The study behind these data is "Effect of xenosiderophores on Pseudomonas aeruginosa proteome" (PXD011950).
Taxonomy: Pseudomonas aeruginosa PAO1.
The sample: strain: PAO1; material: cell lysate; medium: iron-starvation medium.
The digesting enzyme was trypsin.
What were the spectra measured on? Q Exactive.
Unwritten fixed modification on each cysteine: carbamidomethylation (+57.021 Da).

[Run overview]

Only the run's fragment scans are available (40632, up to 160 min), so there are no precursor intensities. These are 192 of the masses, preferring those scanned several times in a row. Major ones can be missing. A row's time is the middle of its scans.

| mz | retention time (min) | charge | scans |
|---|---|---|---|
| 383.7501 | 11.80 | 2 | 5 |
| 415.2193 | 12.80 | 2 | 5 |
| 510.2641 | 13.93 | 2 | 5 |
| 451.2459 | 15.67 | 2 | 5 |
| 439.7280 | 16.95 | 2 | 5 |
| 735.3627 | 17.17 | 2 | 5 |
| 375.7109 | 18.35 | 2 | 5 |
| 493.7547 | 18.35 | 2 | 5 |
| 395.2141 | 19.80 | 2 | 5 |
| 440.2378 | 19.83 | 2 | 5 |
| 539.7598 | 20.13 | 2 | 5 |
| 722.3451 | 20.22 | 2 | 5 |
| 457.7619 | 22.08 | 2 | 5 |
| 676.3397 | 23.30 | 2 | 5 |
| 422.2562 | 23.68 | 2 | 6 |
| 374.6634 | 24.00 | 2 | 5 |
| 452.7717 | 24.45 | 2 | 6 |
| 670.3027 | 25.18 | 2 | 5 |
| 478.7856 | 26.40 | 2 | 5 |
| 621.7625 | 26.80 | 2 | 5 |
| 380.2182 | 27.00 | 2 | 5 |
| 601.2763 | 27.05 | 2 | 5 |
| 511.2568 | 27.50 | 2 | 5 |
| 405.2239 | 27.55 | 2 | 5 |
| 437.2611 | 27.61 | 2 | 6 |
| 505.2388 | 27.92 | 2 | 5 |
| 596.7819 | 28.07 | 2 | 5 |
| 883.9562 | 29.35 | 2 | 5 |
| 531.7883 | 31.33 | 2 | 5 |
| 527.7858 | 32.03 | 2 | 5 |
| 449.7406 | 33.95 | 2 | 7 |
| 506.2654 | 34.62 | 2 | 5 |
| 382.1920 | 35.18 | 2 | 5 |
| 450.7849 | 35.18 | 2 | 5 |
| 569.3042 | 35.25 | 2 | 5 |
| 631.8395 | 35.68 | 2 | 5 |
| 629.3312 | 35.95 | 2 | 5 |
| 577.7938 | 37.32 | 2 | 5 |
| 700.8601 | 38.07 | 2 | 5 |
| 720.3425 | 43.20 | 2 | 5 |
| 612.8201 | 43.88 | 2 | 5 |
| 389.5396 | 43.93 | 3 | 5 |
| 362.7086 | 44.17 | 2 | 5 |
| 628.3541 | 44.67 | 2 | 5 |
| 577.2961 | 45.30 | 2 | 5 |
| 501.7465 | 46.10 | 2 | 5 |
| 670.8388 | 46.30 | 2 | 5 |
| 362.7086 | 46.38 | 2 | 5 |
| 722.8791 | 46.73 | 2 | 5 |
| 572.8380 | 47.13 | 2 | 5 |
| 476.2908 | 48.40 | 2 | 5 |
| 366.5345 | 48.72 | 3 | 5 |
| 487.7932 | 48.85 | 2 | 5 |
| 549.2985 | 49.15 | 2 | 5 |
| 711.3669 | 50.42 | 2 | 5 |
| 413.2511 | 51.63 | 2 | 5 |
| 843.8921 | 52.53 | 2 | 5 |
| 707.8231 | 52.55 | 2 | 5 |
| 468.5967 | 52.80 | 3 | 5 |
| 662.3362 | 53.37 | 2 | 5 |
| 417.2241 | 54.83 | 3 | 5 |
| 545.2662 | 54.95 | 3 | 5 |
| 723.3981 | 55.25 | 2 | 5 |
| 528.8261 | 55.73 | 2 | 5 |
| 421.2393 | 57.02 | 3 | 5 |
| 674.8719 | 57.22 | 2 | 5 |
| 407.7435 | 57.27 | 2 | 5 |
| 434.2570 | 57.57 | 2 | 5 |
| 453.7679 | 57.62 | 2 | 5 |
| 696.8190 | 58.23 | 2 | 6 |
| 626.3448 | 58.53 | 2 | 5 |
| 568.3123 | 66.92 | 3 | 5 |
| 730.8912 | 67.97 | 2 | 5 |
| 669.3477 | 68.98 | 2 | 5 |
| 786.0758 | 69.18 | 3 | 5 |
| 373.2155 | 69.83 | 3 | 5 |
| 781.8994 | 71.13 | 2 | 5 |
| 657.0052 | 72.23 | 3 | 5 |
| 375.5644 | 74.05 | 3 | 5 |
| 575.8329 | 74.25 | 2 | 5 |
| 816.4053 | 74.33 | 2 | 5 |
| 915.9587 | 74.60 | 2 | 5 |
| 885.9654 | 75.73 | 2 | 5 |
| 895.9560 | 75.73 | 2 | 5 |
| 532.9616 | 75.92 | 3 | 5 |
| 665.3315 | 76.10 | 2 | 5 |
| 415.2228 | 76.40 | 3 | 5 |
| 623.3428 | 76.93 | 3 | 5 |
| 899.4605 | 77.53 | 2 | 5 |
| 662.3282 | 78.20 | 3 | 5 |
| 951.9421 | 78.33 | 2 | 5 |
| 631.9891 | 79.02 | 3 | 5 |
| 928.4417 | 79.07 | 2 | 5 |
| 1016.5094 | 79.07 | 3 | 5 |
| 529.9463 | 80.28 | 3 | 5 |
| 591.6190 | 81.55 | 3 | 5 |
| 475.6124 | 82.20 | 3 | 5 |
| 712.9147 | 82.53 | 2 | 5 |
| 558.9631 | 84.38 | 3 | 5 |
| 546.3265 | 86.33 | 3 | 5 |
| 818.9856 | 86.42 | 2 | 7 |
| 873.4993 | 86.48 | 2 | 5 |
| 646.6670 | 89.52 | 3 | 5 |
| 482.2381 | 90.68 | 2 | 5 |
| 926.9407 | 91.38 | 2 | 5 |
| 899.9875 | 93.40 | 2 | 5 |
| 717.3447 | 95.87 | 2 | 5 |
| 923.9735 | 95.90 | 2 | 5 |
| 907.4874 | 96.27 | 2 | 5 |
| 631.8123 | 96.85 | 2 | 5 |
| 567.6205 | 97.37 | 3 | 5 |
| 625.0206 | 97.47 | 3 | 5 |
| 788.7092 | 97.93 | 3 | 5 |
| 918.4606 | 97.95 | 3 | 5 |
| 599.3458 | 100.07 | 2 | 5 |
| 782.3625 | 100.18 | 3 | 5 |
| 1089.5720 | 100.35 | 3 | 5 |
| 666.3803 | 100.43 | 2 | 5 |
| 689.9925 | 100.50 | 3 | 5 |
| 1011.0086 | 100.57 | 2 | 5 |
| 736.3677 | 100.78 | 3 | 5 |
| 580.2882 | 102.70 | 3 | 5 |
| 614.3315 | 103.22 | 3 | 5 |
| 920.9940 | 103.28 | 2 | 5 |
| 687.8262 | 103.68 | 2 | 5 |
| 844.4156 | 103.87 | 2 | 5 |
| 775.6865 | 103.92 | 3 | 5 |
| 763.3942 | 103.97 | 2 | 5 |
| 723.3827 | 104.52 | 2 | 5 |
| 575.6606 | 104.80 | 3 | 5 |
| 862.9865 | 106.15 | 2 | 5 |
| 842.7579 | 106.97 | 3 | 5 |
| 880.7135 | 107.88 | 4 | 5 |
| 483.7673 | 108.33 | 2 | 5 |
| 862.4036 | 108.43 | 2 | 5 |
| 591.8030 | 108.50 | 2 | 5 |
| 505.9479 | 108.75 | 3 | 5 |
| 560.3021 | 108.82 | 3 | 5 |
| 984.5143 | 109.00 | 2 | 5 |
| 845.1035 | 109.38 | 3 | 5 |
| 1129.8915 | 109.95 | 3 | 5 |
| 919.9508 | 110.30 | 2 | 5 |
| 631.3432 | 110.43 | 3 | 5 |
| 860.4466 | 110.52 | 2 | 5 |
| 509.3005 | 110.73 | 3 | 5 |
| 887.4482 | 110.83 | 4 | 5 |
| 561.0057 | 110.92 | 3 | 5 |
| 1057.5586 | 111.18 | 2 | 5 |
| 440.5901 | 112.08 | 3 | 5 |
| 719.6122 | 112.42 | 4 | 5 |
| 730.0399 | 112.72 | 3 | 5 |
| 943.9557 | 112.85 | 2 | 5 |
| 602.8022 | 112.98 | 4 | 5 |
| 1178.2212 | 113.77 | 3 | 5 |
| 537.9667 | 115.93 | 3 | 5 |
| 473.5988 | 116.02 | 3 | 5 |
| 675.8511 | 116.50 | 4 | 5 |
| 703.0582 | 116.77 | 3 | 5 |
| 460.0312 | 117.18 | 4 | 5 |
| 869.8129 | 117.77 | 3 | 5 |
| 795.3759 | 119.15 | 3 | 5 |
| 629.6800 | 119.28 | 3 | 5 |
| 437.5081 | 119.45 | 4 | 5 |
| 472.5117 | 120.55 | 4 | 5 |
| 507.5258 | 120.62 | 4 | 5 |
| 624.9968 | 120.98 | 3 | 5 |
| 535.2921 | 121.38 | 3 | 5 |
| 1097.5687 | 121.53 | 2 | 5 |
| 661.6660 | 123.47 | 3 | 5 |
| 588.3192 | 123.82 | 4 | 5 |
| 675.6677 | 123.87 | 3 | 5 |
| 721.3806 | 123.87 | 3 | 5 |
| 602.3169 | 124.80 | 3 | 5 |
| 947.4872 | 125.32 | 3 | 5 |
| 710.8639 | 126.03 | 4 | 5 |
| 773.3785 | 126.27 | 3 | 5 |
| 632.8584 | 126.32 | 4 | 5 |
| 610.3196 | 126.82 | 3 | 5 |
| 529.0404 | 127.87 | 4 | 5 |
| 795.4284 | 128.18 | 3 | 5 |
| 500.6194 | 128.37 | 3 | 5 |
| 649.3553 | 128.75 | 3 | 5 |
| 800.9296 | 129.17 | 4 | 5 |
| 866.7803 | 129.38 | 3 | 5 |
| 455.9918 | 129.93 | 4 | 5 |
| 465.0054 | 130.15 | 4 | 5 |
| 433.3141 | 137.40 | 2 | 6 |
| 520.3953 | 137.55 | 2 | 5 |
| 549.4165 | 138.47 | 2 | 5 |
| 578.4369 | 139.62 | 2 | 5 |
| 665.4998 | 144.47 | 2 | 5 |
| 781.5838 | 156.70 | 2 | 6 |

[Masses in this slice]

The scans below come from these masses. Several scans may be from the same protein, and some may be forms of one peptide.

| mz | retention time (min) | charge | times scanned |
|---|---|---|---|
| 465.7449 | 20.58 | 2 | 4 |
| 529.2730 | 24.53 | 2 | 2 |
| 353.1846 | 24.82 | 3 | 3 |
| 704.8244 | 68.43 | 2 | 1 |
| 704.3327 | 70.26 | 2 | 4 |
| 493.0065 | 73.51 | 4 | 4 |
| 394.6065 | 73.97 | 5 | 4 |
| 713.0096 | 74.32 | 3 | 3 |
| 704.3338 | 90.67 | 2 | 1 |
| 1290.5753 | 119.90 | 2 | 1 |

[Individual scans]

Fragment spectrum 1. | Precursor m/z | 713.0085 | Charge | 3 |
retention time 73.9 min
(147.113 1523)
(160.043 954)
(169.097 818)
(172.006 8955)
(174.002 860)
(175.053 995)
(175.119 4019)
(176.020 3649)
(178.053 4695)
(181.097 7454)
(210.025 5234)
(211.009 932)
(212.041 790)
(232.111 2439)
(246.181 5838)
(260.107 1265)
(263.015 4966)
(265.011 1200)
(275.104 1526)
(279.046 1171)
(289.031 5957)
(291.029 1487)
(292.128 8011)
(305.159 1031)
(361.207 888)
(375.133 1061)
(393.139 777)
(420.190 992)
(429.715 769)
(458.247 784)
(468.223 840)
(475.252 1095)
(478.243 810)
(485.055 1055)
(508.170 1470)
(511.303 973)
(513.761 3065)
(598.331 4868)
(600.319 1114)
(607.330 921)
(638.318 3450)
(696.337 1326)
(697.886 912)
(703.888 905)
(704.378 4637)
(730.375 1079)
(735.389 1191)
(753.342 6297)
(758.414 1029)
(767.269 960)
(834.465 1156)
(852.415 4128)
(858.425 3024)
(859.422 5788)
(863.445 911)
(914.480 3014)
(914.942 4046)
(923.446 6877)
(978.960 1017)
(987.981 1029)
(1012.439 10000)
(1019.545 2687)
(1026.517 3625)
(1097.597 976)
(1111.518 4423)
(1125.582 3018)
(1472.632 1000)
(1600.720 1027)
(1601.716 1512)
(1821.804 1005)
Match: YQQGPRQPAVCVDYNDVK 99%
Peak assignments:
- y8, 1012.44
- b2, 292.13
- y16(2+), 923.45
- y6, 753.34
- y2, 246.18
- y15(2+), 859.42
- y9, 1111.52
- y7, 852.42
- y16-NH3(2+), 914.94
- b9, 1026.52
- y5, 638.32
- b9(2+), 513.76
- b7, 858.43
- b10, 1125.58
- internal-VC-CO, 232.11
- b2-NH3, 275.10
- y1, 147.11
- internal-DYND, 508.17
- internal-VC, 260.11
- y4, 475.25
- b6, 730.38
- internal-CVD, 375.13
- y17-NH3(2+), 978.96
- b3, 420.19
- y3, 361.21
- internal-PA, 169.10
- b8(2+), 478.24
- internal-DYN, 393.14
- b7(2+), 429.72

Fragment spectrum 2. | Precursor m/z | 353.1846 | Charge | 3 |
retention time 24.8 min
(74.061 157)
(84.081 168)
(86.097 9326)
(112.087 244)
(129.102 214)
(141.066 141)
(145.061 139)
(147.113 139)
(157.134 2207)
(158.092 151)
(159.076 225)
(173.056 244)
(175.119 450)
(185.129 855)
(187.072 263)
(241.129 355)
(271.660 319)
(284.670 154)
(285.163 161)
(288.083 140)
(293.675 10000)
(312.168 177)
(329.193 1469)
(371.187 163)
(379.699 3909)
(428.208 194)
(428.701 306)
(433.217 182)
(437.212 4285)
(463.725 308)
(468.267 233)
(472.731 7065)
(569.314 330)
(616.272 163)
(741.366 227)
Match: LADGDTRPGR 99%
Peak assignments:
- y5(2+), 293.68
- imm L/I, 86.10
- y9(2+), 472.73
- y8(2+), 437.21
- y7(2+), 379.70
- a2, 157.13
- y3, 329.19
- b2, 185.13
- y1, 175.12
- y5-NH3, 569.31
- y9-H2O(2+), 463.73
- y8-NH3(2+), 428.70
- internal-AD, 187.07
- internal-DG, 173.06
- imm R-NH3, 112.09
- y4-NH3, 468.27
- y7-NH3, 741.37
- internal-AD-CO, 159.08
- y8-H2O(2+), 428.21
- y3-NH3, 312.17
- y7-NH3(2+), 371.19
- y5-NH3(2+), 285.16
- imm T, 74.06
- y5-H2O(2+), 284.67
- y1-NH3, 158.09
- internal-DGD, 288.08
- internal-DG-CO, 145.06

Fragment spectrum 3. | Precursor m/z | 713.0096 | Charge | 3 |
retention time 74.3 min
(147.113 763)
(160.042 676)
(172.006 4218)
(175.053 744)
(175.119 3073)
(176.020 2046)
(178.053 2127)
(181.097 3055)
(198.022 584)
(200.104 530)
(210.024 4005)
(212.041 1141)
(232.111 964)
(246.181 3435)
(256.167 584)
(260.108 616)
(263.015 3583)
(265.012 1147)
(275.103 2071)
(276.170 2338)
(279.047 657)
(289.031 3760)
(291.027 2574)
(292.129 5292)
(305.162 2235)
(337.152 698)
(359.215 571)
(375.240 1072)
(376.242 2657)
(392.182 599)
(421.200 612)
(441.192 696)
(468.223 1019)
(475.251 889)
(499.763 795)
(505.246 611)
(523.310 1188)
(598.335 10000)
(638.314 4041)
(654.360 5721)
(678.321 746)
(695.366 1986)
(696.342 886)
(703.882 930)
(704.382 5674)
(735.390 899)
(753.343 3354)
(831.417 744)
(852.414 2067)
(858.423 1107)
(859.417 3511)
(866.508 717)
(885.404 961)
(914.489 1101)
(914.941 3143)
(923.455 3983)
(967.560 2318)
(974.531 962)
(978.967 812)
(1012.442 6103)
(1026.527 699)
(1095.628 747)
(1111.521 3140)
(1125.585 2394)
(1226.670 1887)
The same precursor as scan 1 and at about the same time. Recurring here: scan 1's y4, y5, y6, y7, y8, y9, y15(2+) and y16(2+).
Match: YQQGPRQPAVCVDYNDVK 99%
Peak assignments:
- y8, 1012.44
- b2, 292.13
- y5, 638.31
- y16(2+), 923.46
- y15(2+), 859.42
- y2, 246.18
- y6, 753.34
- y16-NH3(2+), 914.94
- y9, 1111.52
- b10, 1125.59
- b2-NH3, 275.10
- y7, 852.41
- b7, 858.42
- y4, 475.25
- y17-NH3(2+), 978.97
- y1, 147.11
- b9, 1026.53
- b7-NH3(2+), 421.20
- b9-NH3(2+), 505.25

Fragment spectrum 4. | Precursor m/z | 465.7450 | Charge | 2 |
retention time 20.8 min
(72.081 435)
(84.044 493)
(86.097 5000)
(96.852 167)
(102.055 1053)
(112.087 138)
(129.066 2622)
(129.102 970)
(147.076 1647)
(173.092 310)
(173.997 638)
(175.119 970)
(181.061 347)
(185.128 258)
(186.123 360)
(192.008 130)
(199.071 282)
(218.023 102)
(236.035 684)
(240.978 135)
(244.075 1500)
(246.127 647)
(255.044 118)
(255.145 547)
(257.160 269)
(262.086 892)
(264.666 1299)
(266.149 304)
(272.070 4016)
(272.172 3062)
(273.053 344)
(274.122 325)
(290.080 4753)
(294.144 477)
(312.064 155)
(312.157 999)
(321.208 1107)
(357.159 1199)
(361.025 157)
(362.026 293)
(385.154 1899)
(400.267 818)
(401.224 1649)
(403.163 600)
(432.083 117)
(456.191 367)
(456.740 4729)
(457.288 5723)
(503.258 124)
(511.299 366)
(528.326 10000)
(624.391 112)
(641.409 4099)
Match: ECIAGKPR 99%
Peak assignments:
- y5, 528.33
- y4, 457.29
- imm L/I, 86.10
- b2, 290.08
- prec-H2O(2+), 456.74
- y6, 641.41
- b2-H2O, 272.07
- y2, 272.17
- internal-AG, 129.07
- b3-H2O, 385.15
- y7(2+), 401.22
- y5(2+), 264.67
- y6(2+), 321.21
- a1, 102.06
- y1, 175.12
- a2, 262.09
- y3, 400.27
- internal-CI-CO, 246.13
- b3, 403.16
- y2-NH3, 255.15
- imm E-H2O, 84.04
- b4-H2O, 456.19
- y5-NH3, 511.30
- internal-GK, 186.12
- internal-CI, 274.12
- internal-AGK, 257.16
- internal-IA, 185.13
- imm R-NH3, 112.09

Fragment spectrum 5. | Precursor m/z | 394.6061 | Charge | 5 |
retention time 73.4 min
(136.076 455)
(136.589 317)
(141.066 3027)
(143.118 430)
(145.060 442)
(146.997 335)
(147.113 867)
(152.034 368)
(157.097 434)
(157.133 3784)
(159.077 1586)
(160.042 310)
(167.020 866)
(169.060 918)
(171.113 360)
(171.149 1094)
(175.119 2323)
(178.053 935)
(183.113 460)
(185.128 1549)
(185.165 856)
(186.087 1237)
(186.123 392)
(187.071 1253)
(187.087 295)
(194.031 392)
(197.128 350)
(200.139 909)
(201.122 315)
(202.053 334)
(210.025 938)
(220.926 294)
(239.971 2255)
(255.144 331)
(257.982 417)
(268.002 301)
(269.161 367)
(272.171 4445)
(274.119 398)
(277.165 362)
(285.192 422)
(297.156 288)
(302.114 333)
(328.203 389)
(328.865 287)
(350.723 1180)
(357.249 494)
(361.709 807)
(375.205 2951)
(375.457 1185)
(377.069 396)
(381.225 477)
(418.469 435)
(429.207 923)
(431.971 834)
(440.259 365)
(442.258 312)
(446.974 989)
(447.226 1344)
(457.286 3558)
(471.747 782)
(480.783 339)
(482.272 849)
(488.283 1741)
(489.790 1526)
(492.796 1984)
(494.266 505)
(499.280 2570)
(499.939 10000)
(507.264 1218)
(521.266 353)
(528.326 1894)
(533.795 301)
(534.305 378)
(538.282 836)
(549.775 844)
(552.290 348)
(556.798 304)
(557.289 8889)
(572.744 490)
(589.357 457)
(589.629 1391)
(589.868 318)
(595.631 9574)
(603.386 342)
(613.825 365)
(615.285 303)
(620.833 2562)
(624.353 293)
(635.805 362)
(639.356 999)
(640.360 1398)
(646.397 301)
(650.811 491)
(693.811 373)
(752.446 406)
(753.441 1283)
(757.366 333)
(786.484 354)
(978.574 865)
Relative to scan 4, the neutral mass is about 1038.52 Da heavier. Recurring here: scan 4's y1, y2, y4 and y5.
Match: LADGDTRPGRECIAGKPR 99%
Peak assignments:
- y13(3+), 499.94
- y16(3+), 595.63
- y15(3+), 557.29
- y2, 272.17
- a2, 157.13
- y4, 457.29
- y11(2+), 620.83
- y1, 175.12
- y5, 528.33
- internal-AD-CO, 159.08
- b2, 185.13
- internal-AD, 187.07
- y14(3+), 538.28
- internal-CI, 274.12
- internal-GK, 186.12
- y4-NH3, 440.26
- y2-NH3, 255.14
- y2(2+), 136.59

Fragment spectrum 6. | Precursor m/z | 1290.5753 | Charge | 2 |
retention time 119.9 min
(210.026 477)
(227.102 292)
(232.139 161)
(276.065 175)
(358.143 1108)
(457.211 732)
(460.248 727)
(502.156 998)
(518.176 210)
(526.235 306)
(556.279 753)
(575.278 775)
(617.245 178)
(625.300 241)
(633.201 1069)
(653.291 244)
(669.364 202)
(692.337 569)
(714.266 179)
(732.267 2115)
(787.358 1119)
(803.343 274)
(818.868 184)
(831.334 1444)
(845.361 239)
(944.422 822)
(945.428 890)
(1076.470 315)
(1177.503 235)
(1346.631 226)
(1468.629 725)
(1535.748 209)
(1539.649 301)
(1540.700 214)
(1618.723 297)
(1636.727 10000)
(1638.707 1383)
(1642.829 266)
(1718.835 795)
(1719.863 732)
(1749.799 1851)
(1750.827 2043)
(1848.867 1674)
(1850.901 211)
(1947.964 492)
Match: DCPEMVVLPAGSFTMGTPDDEVGR 99%
Peak assignments:
- y16, 1636.73
- b6, 732.27
- y17, 1749.80
- y18, 1848.87
- b7, 831.33
- y7, 787.36
- internal-PEM, 358.14
- b5, 633.20
- b4, 502.16
- y9, 945.43
- b8, 944.42
- y5, 575.28
- internal-PEMVV, 556.28
- internal-PEMV, 457.21
- y4, 460.25
- y14, 1468.63
- y19, 1947.96
- y10, 1076.47
- y15, 1539.65
- y16-H2O, 1618.72
- internal-PE, 227.10
- a7, 803.34
- y11, 1177.50
- internal-CPEM, 518.18
- internal-PEMVVL, 669.36
- y16(2+), 818.87
- b6-H2O, 714.27
- b2, 276.07
- y2, 232.14

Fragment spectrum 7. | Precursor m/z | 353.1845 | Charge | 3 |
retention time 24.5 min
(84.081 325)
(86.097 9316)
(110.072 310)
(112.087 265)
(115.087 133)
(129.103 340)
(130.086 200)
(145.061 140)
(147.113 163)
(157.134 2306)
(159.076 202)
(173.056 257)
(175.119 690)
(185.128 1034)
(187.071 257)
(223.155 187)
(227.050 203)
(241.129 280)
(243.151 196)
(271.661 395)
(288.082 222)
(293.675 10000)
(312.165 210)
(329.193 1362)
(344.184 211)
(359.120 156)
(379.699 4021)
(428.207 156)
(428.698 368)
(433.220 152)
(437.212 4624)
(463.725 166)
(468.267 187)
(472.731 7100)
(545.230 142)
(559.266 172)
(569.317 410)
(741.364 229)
Same precursor as scan 2 and at about the same time. Shared peaks include that scan's b2, y1, y3, y5(2+), y7(2+), y8(2+) and y9(2+).
Match: LADGDTRPGR 99%
Peak assignments:
- y5(2+), 293.68
- imm L/I, 86.10
- y9(2+), 472.73
- y8(2+), 437.21
- y7(2+), 379.70
- a2, 157.13
- y3, 329.19
- b2, 185.13
- y1, 175.12
- y5-NH3, 569.32
- y8-NH3(2+), 428.70
- imm R-NH3, 112.09
- internal-DG, 173.06
- internal-AD, 187.07
- y7-NH3, 741.36
- internal-DGD, 288.08
- y3-NH3, 312.17
- internal-AD-CO, 159.08
- y4(2+), 243.15
- y4-NH3, 468.27
- y9-H2O(2+), 463.73
- internal-ADGD, 359.12
- y8-H2O(2+), 428.21
- internal-DG-CO, 145.06

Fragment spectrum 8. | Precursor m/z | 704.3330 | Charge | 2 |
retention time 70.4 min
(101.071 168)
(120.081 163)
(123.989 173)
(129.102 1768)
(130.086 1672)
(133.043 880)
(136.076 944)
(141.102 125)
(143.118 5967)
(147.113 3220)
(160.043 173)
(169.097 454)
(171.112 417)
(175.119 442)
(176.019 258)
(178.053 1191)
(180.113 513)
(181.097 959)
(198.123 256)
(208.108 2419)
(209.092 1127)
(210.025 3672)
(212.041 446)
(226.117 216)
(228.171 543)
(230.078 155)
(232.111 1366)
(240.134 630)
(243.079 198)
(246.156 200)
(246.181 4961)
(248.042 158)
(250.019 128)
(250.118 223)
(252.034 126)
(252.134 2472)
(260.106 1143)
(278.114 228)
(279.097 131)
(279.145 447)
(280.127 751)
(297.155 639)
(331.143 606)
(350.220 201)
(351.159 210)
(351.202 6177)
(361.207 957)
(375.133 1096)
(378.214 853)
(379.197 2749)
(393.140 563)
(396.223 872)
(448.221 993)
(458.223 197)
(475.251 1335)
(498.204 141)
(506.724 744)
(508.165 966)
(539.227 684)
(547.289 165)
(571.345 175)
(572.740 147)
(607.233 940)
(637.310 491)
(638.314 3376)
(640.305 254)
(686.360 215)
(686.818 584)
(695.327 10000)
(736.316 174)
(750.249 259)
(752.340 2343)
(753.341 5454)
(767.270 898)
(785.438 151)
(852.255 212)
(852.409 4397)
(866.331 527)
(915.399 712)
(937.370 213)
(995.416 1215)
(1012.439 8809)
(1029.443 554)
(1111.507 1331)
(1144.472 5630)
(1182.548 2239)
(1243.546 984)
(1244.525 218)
Against scan 1, the neutral mass is about 729.35 Da lighter. Recurring here: scan 1's y2, y3, y4, y5, y6, y7, y8 and y9. Shifted by that mass: scan 1's b10 to 396.22 (b4 here).
Match: QPAVCVDYNDVK 99%
Peak assignments:
- prec-H2O(2+), 695.33
- y8, 1012.44
- internal-AV-CO, 143.12
- b10-H2O, 1144.47
- y6, 753.34
- y2, 246.18
- y7, 852.41
- y5, 638.31
- y1, 147.11
- b4-NH3, 379.20
- b2-H2O, 208.11
- b7-H2O, 752.34
- y10, 1182.55
- y1-H2O, 129.10
- y1-NH3, 130.09
- internal-VC-CO, 232.11
- y4, 475.25
- y9, 1111.51
- y8-NH3, 995.42
- internal-VC, 260.11
- b2-NH3, 209.09
- internal-CVD, 375.13
- b11-H2O, 1243.55
- internal-DYND, 508.17
- y3, 361.21
- imm Y, 136.08
- imm C(cam), 133.04
- b4, 396.22
- b4-H2O, 378.21
- b3-NH3, 280.13
- y8(2+), 506.72
- b8-H2O, 915.40
- b5-NH3, 539.23
- b3, 297.16
- internal-AVC, 331.14
- internal-DYN, 393.14
- b9-H2O, 1029.44
- y2-H2O, 228.17
- b6-H2O, 637.31
- internal-PA, 169.10
- b3-H2O, 279.15
- internal-AV, 171.11
- a2, 198.12
- y11(2+), 640.31
- internal-YN, 278.11
- internal-YN-CO, 250.12
- b11-NH3, 1244.53
- b2, 226.12
- y4-NH3, 458.22
- y6-NH3, 736.32
- a1, 101.07
- internal-ND, 230.08
- internal-DY, 279.10
- internal-PA-CO, 141.10

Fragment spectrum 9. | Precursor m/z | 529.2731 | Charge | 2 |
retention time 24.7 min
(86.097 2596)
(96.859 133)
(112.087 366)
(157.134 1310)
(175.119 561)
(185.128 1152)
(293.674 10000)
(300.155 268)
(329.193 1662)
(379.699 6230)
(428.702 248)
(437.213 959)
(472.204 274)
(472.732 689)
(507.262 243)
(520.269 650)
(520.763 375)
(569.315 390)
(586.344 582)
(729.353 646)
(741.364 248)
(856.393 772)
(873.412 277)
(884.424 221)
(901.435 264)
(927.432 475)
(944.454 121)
Same neutral mass as scan 7, at another charge and at about the same time. The peaks in common include that scan's b2, y1, y3, y5(2+), y7(2+), y8(2+) and y9(2+).
Match: LADGDTRPGR 99%
Peak assignments:
- y5(2+), 293.67
- y7(2+), 379.70
- imm L/I, 86.10
- y3, 329.19
- a2, 157.13
- b2, 185.13
- y8(2+), 437.21
- y8-NH3, 856.39
- y9(2+), 472.73
- prec-H2O(2+), 520.27
- b7, 729.35
- y5, 586.34
- y1, 175.12
- y9-NH3, 927.43
- y5-NH3, 569.32
- prec-NH3(2+), 520.76
- imm R-NH3, 112.09
- y8, 873.41
- b5, 472.20
- b3, 300.16
- y8-NH3(2+), 428.70
- y7-NH3, 741.36
- y9, 944.45

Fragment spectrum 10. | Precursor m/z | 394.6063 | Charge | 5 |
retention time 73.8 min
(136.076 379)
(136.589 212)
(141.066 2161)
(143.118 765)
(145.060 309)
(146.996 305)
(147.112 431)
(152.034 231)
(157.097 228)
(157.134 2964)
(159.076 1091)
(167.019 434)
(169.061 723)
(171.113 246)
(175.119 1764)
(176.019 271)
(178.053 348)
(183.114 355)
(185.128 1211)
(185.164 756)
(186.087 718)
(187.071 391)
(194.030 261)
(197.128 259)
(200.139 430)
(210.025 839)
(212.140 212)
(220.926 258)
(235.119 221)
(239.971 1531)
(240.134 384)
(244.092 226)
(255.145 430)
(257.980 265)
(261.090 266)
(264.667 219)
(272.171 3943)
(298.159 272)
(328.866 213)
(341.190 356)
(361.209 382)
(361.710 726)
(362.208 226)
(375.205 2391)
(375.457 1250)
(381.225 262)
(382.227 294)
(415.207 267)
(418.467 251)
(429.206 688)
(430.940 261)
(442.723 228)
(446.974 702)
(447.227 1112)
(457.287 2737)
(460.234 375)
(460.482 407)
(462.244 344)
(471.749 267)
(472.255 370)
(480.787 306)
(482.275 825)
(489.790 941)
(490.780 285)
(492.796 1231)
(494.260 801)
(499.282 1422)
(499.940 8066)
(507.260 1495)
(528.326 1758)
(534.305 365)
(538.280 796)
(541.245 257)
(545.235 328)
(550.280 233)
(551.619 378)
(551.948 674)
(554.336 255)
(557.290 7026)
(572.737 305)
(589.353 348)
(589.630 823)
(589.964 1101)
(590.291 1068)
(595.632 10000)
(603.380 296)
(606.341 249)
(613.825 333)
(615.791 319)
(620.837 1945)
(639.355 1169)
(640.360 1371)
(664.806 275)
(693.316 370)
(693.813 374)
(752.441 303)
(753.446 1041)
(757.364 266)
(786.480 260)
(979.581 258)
Same precursor as scan 5 and at about the same time. The peaks in common include that scan's y2(2+), y4, y5, y11(2+), y13(3+), y14(3+), y15(3+) and y16(3+).
Match: LADGDTRPGRECIAGKPR 99%
Peak assignments:
- y16(3+), 595.63
- y13(3+), 499.94
- y15(3+), 557.29
- y2, 272.17
- a2, 157.13
- y4, 457.29
- y11(2+), 620.84
- y1, 175.12
- y5, 528.33
- b2, 185.13
- internal-AD-CO, 159.08
- y14(3+), 538.28
- y2-NH3, 255.15
- internal-AD, 187.07
- b12(2+), 664.81
- internal-ADG, 244.09
- y5(2+), 264.67
- y2(2+), 136.59

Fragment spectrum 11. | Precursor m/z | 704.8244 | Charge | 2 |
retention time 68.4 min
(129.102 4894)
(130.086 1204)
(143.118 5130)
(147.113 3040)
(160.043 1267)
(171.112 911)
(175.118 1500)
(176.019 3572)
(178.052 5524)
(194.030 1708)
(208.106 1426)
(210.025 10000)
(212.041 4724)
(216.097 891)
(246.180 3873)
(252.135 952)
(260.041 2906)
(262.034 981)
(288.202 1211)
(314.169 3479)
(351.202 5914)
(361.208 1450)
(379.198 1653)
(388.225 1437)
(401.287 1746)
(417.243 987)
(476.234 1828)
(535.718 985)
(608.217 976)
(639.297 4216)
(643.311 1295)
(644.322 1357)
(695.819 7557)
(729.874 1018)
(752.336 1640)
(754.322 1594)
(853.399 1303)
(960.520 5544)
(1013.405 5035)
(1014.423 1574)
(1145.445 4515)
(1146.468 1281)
Against scan 8, this peptide measures about 0.98 Da heavier. Shared peaks include that scan's y1, y2 and y3. Shifted by that mass: scan 8's y4 to 476.23, y5 to 639.30, y6 to 754.32, y7 to 853.40.
Match: QPAVCVDYN[+0.9840]DVK 99%
Peak assignments:
- prec-H2O(2+), 695.82
- y1-H2O, 129.10
- b10-H2O, 1145.45
- y5, 639.30
- y2, 246.18
- y1, 147.11
- y4, 476.23
- b4-NH3, 379.20
- b7-H2O, 752.34
- y6, 754.32
- y3, 361.21
- b2-H2O, 208.11
- y7, 853.40
- y1-NH3, 130.09

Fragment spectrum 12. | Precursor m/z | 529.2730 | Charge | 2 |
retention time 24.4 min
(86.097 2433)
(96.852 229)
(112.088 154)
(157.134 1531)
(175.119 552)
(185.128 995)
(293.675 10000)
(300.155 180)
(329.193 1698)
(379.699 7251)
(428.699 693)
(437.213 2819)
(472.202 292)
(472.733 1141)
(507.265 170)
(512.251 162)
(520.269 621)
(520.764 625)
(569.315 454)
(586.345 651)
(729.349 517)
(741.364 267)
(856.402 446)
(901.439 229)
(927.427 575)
The same precursor as scan 9 and at about the same time. Shared peaks include scan 9's b7, y1, y3, y5, y5(2+), y7(2+), y8(2+) and y9(2+).
Match: LADGDTRPGR 99%
Peak assignments:
- y5(2+), 293.68
- y7(2+), 379.70
- y8(2+), 437.21
- imm L/I, 86.10
- y3, 329.19
- a2, 157.13
- y9(2+), 472.73
- b2, 185.13
- y8-NH3(2+), 428.70
- y5, 586.35
- prec-NH3(2+), 520.76
- prec-H2O(2+), 520.27
- y9-NH3, 927.43
- y1, 175.12
- b7, 729.35
- y5-NH3, 569.32
- b5, 472.20
- y7-NH3, 741.36
- b3, 300.16
- imm R-NH3, 112.09

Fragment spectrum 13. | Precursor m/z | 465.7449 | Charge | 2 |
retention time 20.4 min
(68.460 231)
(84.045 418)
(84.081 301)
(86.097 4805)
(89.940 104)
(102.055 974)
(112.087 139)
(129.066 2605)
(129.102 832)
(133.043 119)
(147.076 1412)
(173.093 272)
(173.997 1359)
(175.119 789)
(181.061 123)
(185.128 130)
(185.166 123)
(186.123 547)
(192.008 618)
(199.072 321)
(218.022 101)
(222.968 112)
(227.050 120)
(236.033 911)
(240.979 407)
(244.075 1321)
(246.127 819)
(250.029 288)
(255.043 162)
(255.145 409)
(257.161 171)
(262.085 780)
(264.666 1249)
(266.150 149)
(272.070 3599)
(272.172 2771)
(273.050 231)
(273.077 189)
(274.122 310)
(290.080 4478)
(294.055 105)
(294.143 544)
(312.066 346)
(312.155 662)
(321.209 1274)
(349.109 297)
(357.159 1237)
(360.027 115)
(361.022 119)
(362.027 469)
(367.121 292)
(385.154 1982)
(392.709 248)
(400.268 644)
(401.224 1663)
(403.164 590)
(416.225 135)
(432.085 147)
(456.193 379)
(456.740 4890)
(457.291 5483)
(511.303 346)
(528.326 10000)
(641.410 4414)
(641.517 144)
The same precursor as scan 4 and at about the same time. The peaks in common include scan 4's y2, y3, y4, y5, y5(2+), y6, y6(2+) and y7(2+).
Match: ECIAGKPR 99%
Peak assignments:
- y5, 528.33
- y4, 457.29
- prec-H2O(2+), 456.74
- imm L/I, 86.10
- b2, 290.08
- y6, 641.41
- b2-H2O, 272.07
- y2, 272.17
- internal-AG, 129.07
- b3-H2O, 385.15
- y7(2+), 401.22
- y6(2+), 321.21
- y5(2+), 264.67
- a1, 102.06
- internal-CI-CO, 246.13
- y1, 175.12
- a2, 262.09
- y3, 400.27
- b3, 403.16
- internal-GK, 186.12
- imm E-H2O, 84.05
- y2-NH3, 255.15
- b4-H2O, 456.19
- y5-NH3, 511.30
- internal-CI, 274.12
- imm K-NH3, 84.08
- y7-NH3(2+), 392.71
- internal-AGK, 257.16
- imm R-NH3, 112.09
- internal-IA, 185.13
- imm C(cam), 133.04

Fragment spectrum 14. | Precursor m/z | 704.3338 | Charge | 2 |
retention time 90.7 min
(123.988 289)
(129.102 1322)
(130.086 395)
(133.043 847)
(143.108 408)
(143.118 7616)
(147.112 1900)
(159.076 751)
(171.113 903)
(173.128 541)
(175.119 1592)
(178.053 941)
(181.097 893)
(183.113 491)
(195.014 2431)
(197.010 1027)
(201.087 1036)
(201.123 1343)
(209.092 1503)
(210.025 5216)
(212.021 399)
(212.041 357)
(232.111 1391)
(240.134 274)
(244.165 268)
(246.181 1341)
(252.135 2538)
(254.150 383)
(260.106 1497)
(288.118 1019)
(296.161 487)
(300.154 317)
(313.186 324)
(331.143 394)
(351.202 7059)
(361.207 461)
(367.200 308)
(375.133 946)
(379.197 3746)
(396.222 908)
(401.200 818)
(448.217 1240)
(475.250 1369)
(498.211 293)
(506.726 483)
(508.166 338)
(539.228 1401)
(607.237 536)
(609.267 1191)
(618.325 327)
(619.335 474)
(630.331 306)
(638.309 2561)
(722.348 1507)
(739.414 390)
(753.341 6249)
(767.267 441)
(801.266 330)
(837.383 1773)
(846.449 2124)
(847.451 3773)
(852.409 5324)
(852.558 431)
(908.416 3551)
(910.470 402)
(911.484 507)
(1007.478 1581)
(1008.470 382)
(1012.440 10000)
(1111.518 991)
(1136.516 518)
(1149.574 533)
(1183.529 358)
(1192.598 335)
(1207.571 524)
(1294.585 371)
The same precursor as scan 8, but 20 min later. The peaks in common include that scan's y2, y3, y4, y5, y6, y7, y8 and y8(2+).
Match: QPAVCVDYNDVK 99%
Peak assignments:
- y8, 1012.44
- y6, 753.34
- y7, 852.41
- b4-NH3, 379.20
- y5, 638.31
- y1, 147.11
- b2-NH3, 209.09
- b5-NH3, 539.23
- y4, 475.25
- y2, 246.18
- y1-H2O, 129.10
- internal-CVD, 375.13
- b4, 396.22
- imm C(cam), 133.04
- y8(2+), 506.73
- y3, 361.21
- y1-NH3, 130.09
- internal-AVC, 331.14
- internal-DYND, 508.17
- y8-NH3(2+), 498.21

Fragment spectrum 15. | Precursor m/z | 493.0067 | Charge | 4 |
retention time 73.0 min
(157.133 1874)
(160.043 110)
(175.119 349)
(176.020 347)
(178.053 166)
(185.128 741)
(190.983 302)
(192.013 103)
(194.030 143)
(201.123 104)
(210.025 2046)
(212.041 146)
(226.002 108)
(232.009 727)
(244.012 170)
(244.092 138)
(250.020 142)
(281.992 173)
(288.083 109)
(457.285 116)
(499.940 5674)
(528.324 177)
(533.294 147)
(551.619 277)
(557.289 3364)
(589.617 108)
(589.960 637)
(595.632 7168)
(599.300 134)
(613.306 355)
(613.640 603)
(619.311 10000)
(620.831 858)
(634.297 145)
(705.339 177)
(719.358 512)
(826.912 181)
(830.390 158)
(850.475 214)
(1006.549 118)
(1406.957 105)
Same neutral mass as scan 10, in a different charge state. Shared peaks include that scan's b2, y1, y4, y5, y11(2+), y13(3+), y15(3+) and y16(3+).
Match: LADGDTRPGRECIAGKPR 90%
Peak assignments:
- y17(3+), 619.31
- y16(3+), 595.63
- y13(3+), 499.94
- y15(3+), 557.29
- a2, 157.13
- y11(2+), 620.83
- b2, 185.13
- y1, 175.12
- y15-NH3(2+), 826.91
- y5, 528.32
- internal-ADG, 244.09
- y4, 457.29
- internal-DGD, 288.08

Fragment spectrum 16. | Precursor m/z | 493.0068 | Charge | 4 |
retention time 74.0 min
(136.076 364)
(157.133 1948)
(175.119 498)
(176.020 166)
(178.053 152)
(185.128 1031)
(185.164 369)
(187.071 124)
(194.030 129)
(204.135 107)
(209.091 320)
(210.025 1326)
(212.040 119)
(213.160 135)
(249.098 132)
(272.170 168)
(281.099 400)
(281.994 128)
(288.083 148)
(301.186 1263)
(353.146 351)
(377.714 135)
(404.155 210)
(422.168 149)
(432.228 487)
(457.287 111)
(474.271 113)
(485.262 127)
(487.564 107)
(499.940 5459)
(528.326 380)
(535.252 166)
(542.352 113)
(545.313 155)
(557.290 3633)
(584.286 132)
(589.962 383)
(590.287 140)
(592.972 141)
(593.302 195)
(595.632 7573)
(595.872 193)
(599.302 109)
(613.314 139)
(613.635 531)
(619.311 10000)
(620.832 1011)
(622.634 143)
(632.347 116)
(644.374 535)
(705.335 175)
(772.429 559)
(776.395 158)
The same precursor as scan 15. The peaks in common include that scan's y1, y4, y5, y11(2+), y13(3+), y15(3+), y16(3+) and y17(3+).
Match: LADGDTRPGRECIAGKPR 99%
Peak assignments:
- y17(3+), 619.31
- y16(3+), 595.63
- y13(3+), 499.94
- y15(3+), 557.29
- a2, 157.13
- b2, 185.13
- y11(2+), 620.83
- y1, 175.12
- y5, 528.33
- y2, 272.17
- internal-DGD, 288.08
- internal-AD, 187.07
- y4, 457.29

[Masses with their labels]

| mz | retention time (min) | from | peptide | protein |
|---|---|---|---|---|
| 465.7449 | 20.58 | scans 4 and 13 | ECIAGKPR | pvdO |
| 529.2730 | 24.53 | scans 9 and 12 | LADGDTRPGR | pvdO |
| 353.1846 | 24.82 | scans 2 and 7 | LADGDTRPGR | pvdO |
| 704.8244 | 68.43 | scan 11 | QPAVCVDYN[+0.9840]DVK | pvdO |
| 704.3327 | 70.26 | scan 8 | QPAVCVDYNDVK | pvdO |
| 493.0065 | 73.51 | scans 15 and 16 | LADGDTRPGRECIAGKPR | pvdO |
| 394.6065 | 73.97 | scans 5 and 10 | LADGDTRPGRECIAGKPR | pvdO |
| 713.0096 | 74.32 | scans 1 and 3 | YQQGPRQPAVCVDYNDVK | pvdO |
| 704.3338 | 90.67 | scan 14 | QPAVCVDYNDVK | pvdO |
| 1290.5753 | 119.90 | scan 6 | DCPEMVVLPAGSFTMGTPDDEVGR | pvdO |

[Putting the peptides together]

- Scans 1, 2, 3, 4, 5, 6, 7, 8, 9, 10, 11, 12, 13, 14, 15 and 16: 6 peptides of PvdO (pvdO, Q9I185). These scans cover residues 36-59 and 98-133 of its 284 residues.